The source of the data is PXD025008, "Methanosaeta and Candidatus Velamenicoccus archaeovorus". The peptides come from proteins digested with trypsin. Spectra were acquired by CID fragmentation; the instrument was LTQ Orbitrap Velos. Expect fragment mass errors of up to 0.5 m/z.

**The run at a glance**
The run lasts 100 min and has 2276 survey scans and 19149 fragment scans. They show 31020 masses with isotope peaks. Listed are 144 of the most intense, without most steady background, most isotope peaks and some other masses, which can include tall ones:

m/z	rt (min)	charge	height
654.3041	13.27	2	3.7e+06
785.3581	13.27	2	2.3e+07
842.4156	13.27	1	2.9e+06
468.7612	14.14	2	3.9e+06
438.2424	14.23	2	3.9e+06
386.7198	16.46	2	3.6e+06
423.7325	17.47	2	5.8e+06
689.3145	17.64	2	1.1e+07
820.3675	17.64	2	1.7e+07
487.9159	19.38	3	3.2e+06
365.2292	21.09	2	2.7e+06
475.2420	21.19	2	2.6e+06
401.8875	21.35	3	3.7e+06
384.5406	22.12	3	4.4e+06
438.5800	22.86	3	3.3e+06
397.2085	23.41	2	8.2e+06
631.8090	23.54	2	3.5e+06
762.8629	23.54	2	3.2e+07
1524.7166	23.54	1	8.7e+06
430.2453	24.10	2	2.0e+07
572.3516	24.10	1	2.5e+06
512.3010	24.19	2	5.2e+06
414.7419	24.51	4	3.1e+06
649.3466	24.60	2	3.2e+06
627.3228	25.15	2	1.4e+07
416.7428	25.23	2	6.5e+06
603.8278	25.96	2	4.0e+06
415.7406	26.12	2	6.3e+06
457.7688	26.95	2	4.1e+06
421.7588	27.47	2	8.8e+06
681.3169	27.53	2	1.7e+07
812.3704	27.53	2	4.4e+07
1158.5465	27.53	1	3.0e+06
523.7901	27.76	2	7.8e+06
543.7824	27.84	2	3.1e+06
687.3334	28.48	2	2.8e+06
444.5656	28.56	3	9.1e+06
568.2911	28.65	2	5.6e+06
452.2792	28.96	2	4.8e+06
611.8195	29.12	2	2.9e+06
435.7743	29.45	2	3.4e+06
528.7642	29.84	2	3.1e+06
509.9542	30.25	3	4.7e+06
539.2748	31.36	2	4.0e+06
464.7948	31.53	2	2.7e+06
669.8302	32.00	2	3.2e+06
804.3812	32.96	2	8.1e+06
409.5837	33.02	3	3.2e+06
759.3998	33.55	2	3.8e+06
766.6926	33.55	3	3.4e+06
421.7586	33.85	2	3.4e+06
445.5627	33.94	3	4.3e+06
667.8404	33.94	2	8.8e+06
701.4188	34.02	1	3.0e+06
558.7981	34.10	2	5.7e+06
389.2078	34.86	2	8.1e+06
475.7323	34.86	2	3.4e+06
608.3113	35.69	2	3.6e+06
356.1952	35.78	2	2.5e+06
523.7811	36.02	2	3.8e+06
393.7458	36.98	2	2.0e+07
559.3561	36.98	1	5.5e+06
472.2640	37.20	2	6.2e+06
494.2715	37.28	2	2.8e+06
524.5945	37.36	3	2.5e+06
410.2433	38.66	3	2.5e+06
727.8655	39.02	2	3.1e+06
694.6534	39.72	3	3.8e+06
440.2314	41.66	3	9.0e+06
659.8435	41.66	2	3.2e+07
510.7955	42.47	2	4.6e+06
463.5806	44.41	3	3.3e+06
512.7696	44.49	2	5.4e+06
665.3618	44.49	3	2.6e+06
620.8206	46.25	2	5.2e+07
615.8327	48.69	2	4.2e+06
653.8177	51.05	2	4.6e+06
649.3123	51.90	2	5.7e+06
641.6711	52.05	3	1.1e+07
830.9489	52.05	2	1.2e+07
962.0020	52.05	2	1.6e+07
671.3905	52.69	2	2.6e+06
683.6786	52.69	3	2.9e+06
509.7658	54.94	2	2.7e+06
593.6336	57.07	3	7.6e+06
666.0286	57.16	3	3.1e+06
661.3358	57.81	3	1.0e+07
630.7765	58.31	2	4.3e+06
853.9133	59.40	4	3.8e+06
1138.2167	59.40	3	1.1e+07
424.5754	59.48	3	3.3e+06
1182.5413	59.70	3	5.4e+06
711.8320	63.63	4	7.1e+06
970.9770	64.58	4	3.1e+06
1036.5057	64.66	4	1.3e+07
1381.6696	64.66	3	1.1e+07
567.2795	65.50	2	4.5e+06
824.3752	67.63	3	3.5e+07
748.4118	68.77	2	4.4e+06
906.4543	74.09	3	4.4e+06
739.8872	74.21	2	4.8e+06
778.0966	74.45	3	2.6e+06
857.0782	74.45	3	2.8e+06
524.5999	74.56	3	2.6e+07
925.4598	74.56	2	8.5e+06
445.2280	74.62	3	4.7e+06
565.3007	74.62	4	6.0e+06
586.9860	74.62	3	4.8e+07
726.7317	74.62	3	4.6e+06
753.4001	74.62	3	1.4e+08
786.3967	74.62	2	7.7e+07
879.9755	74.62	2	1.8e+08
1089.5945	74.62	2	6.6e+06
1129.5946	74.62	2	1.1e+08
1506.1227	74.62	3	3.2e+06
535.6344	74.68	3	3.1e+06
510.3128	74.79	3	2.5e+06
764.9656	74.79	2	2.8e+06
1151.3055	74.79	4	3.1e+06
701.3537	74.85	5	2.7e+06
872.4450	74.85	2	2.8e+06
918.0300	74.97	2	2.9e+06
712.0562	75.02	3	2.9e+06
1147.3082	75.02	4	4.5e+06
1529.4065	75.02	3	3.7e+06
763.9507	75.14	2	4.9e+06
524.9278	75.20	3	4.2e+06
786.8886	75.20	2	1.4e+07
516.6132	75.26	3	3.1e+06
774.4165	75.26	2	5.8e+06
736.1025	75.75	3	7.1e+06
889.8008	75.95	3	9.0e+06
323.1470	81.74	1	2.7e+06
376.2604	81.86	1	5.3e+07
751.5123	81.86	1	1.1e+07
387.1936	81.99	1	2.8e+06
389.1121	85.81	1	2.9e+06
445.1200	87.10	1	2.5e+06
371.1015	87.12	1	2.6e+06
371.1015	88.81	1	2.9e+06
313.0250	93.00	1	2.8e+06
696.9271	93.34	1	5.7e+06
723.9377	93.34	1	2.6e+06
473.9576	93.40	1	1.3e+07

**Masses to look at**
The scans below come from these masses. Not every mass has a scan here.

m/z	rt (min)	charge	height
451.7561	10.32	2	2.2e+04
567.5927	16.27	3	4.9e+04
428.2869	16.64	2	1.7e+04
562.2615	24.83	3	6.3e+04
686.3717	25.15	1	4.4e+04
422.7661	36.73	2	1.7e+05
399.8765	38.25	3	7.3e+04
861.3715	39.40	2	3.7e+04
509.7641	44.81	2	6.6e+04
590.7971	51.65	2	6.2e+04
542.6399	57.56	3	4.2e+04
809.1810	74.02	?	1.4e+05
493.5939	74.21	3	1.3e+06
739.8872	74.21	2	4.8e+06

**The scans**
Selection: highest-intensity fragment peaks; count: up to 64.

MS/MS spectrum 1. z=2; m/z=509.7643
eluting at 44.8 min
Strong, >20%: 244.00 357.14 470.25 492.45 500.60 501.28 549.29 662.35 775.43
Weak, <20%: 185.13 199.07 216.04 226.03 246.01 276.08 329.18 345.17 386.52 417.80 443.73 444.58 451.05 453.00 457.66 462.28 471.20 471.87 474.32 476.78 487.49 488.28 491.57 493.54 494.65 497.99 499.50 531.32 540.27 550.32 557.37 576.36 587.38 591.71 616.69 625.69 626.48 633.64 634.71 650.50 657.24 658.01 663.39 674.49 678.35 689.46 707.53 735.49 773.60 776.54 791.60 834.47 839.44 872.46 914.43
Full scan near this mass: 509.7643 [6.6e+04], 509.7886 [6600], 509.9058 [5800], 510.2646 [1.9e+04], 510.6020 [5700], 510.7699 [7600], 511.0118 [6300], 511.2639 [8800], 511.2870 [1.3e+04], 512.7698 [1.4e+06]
Explained peaks:
  276.08 y2 +EK
  462.28 y3 +W
  549.29 y4 +S
  662.35 y5 +L
  775.43 y6 +L
  453.00 y7++ +E
  244.00 b2 +NE
  357.14 b3 +L
  470.25 b4 +L
  557.37 b5 +S
  872.46 b7 +WE
  531.32 y4-H2O
  226.03 b2-H2O
  540.27 b5-NH3
  216.04 a2
  329.18 a3
  500.60 precursor-H2O++
  471.20 b4 iso1
  550.32 y4 iso1
  663.39 y5 iso1
  776.54 y6 iso1
Candidates, best first: {"NELLSWEK": "99%"}

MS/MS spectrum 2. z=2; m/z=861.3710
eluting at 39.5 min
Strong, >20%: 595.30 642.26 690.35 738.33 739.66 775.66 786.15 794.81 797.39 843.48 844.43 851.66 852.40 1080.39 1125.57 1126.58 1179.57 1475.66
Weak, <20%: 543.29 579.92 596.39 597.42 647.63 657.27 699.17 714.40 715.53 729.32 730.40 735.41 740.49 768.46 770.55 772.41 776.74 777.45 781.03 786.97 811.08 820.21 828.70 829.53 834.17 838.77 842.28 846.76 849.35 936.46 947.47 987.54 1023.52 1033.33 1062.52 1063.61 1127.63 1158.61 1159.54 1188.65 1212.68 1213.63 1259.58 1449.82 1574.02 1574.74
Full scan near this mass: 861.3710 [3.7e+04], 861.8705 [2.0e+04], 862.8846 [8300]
Explained peaks:
  735.41 y7
  849.35 y8 +N
  936.46 y9 +S
  1023.52 y10 +S
  1080.39 y11 +G
  1179.57 y12 +V
  543.29 b4
  642.26 b5 +V
  699.17 b6 +G
  786.15 b7 +S
  987.54 b9 +SN
  1188.65 b11 +SN
  1259.58 b12 +A
  1475.66 b14 +TD
  1062.52 y11-H2O
  768.46 b7-H2O
  852.40 precursor-H2O++
  786.97 b7 iso1
Candidates, best first: {"NWNQVGSSNSNATDID": "99%"}

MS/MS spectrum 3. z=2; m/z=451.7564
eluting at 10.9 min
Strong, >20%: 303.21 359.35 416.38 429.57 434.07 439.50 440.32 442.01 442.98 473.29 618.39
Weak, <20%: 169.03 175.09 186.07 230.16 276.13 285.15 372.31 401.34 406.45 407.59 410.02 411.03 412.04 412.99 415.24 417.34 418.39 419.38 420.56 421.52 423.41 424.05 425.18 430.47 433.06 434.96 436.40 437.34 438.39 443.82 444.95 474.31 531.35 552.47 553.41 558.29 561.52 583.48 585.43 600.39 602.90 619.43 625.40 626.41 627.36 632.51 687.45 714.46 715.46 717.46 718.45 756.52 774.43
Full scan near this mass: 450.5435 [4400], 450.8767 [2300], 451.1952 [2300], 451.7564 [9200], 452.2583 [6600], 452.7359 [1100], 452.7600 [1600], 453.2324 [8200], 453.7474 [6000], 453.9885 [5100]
Explained peaks:
  303.21 y2 +RK
  418.39 y3 +D
  531.35 y4 +L
  618.39 y5 +S
  717.46 y6 +V
  359.35 y6++
  416.38 y7++ +N
  186.07 b2 +AN
  285.15 b3 +V
  372.31 b4 +S
  756.52 b7 +LDR
  169.03 b2-NH3
  600.39 b6 or y5-H2O
  442.98 precursor-H2O++
  619.43 y5 iso1
  718.45 y6 iso1
Candidates, best first: {"ANVSLDRK": "99%"}

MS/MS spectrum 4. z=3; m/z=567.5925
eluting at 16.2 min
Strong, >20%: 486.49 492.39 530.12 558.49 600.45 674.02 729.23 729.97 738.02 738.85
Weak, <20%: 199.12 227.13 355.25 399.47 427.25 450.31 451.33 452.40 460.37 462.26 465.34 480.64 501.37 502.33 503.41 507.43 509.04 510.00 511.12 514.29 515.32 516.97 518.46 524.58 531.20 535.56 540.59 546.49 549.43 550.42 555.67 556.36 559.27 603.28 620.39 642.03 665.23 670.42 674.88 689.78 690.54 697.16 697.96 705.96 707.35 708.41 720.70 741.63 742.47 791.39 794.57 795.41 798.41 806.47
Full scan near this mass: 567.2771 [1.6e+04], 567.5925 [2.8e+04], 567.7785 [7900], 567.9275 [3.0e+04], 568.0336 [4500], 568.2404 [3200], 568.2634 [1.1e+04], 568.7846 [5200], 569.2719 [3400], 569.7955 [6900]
Explained peaks:
  798.41 y7
  450.31 y8++ +T
  600.45 y11++ +ADN
  674.02 y12++ +M[Oxidation]
  738.02 y13++ +Q
  492.39 y13+++
  794.57 y14++ +L
  530.12 y14+++
  227.13 b2 +IL
  355.25 b3 +Q
  502.33 b4 +M[Oxidation]
  199.12 a2
  507.43 y9++ or b10-H2O++
  503.41 b4 iso1
Candidates, best first: {"ILQM[Oxidation]ADNTGANDEHR": "99%"}

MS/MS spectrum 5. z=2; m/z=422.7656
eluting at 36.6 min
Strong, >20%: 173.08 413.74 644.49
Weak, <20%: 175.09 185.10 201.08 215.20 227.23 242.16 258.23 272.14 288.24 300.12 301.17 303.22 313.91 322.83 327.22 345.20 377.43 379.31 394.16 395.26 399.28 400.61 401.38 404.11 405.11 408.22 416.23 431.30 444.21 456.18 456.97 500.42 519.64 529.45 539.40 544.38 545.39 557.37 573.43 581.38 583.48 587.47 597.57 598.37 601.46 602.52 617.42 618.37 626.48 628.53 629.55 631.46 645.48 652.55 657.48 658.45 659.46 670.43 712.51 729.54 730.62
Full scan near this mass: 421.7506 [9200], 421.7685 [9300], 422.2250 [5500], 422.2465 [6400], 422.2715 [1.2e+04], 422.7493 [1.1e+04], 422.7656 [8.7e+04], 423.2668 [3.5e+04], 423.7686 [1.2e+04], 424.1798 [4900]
Explained peaks:
  288.24 y2 +LR
  401.38 y3 +I
  500.42 y4 +V
  587.47 y5 +S
  644.49 y6 +G
  379.31 y7++ +L
  201.08 b2 +SL
  258.23 b3 +G
  345.20 b4 +S
  444.21 b5 +V
  670.43 b7 +IL
  626.48 y6-H2O
  173.08 a2
  413.74 precursor-H2O++
  645.48 y6 iso1
Candidates, best first: {"SLGSVILR": "99%"}

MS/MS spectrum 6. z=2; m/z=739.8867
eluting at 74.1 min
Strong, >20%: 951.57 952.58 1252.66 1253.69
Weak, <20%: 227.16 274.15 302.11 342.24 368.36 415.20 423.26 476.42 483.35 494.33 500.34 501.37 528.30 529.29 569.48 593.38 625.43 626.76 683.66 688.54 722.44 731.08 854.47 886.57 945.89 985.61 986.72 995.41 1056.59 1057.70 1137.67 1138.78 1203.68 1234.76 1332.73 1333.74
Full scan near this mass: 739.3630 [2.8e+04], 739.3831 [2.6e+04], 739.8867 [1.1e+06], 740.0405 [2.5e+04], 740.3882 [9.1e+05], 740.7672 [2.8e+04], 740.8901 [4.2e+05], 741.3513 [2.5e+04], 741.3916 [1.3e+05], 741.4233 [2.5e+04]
Explained peaks:
  423.26 y3 +FEK
  494.33 y4 +A
  593.38 y5 +V
  854.47 y7 +NF
  951.57 y8 +P
  1137.67 y9 +W
  569.48 y9++
  1252.66 y10 +D
  626.76 y10++
  683.66 y11++ +I
  227.16 b2 +LI
  342.24 b3 +D
  528.30 b4 +W
  625.43 b5 +P
  886.57 b7 +NF
  985.61 b8 +V
  1056.59 b9 +A
  1203.68 b10 +F
  1332.73 b11 +E
  500.34 a4
  731.08 precursor-H2O++
  529.29 b4 iso1
  952.58 y8 iso1
  986.72 b8 iso1
  1057.70 b9 iso1
  1138.78 y9 iso1
  1253.69 y10 iso1
  1333.74 b11 iso1
Candidates, best first: {"LIDWPNFVAFEK": "99%"}

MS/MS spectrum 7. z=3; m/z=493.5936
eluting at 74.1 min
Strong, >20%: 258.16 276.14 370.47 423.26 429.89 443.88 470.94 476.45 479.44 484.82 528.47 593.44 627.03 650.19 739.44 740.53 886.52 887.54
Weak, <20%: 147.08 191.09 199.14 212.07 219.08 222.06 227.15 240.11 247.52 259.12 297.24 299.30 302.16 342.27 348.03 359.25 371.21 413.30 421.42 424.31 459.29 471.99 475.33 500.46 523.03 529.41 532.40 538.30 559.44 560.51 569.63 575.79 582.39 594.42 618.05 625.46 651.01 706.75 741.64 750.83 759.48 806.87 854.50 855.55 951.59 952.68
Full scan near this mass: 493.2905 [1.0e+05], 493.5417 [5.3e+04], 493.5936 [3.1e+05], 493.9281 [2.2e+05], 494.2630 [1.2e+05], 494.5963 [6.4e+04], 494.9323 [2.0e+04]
Same neutral mass as scan 6, in a different charge state and at about the same time. The peaks in common include scan 6's b4, b5, b7, y3, y5, y7, y8 and y10++.
Explained peaks:
  276.14 y2 +EK
  423.26 y3 +F
  593.44 y5 +VA
  297.24 y5++
  740.53 y6 +F
  854.50 y7 +N
  951.59 y8 +P
  476.45 y8++
  627.03 y10++ +DW
  227.15 b2 +LI
  342.27 b3 +D
  528.47 b4 +W
  625.46 b5 +P
  739.44 b6 +N
  370.47 b6++
  886.52 b7 +F
  443.88 b7++
  258.16 y2-H2O
  618.05 y10-H2O++
  424.31 y3 iso1
  529.41 b4 iso1
  594.42 y5 iso1
  741.64 y6 iso1
  887.54 b7 iso1
  952.68 y8 iso1
Candidates, best first: {"LIDWPNFVAFEK": "99%"}

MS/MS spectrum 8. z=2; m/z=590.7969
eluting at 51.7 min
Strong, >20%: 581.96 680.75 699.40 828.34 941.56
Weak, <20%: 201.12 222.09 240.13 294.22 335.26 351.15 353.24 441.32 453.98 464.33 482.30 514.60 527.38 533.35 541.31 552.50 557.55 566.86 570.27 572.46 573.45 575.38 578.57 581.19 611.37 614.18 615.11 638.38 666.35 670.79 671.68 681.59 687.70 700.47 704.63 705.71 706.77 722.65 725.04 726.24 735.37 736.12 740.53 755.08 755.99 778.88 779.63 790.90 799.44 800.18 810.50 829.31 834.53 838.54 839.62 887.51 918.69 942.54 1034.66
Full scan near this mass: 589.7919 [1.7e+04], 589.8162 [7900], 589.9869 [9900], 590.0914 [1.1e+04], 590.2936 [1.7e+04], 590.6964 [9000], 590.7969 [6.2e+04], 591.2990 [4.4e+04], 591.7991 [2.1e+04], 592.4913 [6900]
Explained peaks:
  294.22 y2 +FK
  441.32 y3 +F
  570.27 y4 +E
  699.40 y5 +E
  828.34 y6 +E
  941.56 y7 +L
  240.13 b2 +[Gln->pyro-Glu]-QK
  353.24 b3 +L
  482.30 b4 +E
  611.37 b5 +E
  887.51 b7 +EF
  1034.66 b8 +F
  222.09 b2-H2O
  335.26 b3-H2O
  464.33 b4-H2O
  581.96 precursor-H2O++
  700.47 y5 iso1
  829.31 y6 iso1
  942.54 y7 iso1
Candidates, best first: {"[Gln->pyro-Glu]-QKLEEEFFK": "99%"}

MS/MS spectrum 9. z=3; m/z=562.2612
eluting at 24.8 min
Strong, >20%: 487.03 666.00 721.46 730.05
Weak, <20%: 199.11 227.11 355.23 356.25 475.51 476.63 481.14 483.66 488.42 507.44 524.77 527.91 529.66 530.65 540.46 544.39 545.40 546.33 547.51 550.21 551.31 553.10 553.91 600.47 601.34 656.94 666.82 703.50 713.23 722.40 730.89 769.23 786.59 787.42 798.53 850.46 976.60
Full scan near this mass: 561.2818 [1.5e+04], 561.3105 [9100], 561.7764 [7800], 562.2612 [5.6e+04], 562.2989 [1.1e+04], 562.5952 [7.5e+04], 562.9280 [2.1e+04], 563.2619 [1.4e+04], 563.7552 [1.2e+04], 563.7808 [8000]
Relative to scan 4, the neutral mass is about 15.99 Da lighter. Shared peaks include scan 4's b2, b3 and y11++. Shifted by that mass, divided by the ion's charge: that scan's y12++ to 666.00, y13++ to 730.05, y13+++ to 487.03, y14++ to 786.59, y14+++ to 524.77.
Explained peaks:
  600.47 y11++
  666.00 y12++ +M
  730.05 y13++ +Q
  487.03 y13+++
  786.59 y14++ +L
  524.77 y14+++
  227.11 b2 +IL
  355.23 b3 +Q
  481.14 y13-H2O+++
  199.11 a2
  356.25 b3 iso1
Candidates, best first: {"ILQMADNTGANDEHR": "90%"}

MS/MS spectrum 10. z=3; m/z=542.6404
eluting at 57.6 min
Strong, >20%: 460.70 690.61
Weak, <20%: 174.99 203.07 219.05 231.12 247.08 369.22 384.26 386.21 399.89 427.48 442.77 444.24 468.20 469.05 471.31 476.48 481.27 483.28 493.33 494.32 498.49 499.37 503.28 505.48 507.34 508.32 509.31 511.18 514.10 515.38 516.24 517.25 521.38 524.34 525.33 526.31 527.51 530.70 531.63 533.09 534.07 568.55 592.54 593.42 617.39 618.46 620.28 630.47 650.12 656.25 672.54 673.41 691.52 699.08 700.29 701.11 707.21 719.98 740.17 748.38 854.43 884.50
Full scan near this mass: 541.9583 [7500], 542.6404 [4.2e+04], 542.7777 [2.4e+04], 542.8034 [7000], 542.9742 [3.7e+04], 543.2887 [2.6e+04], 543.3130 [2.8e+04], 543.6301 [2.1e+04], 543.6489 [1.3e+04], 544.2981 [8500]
Explained peaks:
  174.99 y1 +R
  517.25 y5
  505.48 y11++
  617.39 b6
  690.61 b15++
Candidates, best first: {"ILGLGYPGGPAIEAAAR": "70%", "other": "30%"}

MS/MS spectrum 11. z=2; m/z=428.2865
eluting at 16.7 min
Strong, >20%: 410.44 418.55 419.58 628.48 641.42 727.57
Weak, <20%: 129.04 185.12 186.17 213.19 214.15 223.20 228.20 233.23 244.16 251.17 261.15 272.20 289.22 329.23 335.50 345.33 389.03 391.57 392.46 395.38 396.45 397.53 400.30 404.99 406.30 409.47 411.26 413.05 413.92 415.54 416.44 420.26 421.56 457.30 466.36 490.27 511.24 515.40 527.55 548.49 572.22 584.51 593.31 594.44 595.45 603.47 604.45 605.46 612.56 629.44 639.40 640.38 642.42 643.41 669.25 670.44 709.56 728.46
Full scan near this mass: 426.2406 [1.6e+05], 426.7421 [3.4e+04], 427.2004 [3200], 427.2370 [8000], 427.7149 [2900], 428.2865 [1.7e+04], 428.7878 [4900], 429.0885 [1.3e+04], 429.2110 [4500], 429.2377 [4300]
Explained peaks:
  244.16 y2 +PK
  345.33 y3 +T
  515.40 y5 +GI
  628.48 y6 +L
  727.57 y7 +V
  228.20 b2 +KV
  612.56 b6
  595.45 b6-NH3
  419.58 precursor-H2O++
  420.26 precursor-NH3++
  629.44 y6 iso1
  728.46 y7 iso1
Candidates, best first: {"KVLGITPK": "99%"}

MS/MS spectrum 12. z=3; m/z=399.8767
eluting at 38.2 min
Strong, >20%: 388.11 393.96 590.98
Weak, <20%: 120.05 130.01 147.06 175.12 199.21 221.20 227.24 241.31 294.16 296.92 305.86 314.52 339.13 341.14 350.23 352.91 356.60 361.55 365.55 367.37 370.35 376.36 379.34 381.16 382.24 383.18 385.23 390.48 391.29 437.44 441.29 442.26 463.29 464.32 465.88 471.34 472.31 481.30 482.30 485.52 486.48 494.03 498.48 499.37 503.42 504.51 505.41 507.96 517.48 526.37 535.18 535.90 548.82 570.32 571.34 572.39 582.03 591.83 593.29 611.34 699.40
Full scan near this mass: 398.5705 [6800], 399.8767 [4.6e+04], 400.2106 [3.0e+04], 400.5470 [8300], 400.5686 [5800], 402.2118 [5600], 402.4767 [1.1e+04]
Against scan 8, this peptide measures about 17.03 Da heavier. Recurring here: that scan's y2, y3, y4 and y5. Moved by the same mass: that scan's b4 to 499.37.
Explained peaks:
  147.06 y1 +K
  294.16 y2 +F
  441.29 y3 +F
  570.32 y4 +E
  699.40 y5 +E
  499.37 b4
  379.34 b6++ +EE
  482.30 b4-NH3
  611.34 b5-NH3
  393.96 precursor-H2O+++
  442.26 y3 iso1
  571.34 y4 iso1
Candidates, best first: {"QKLEEEFFK": "99%"}

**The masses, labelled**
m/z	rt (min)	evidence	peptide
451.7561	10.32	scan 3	ANVSLDRK
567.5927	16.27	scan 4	ILQM[Oxidation]ADNTGANDEHR
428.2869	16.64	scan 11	KVLGITPK
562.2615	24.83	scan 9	ILQMADNTGANDEHR
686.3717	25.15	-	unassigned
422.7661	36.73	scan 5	SLGSVILR
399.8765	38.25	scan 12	QKLEEEFFK
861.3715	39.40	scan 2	NWNQVGSSNSNATDID
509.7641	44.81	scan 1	NELLSWEK
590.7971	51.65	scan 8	[Gln->pyro-Glu]-QKLEEEFFK
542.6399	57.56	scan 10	ILGLGYPGGPAIEAAAR (uncertain)
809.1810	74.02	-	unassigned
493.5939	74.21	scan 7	LIDWPNFVAFEK
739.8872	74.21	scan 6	LIDWPNFVAFEK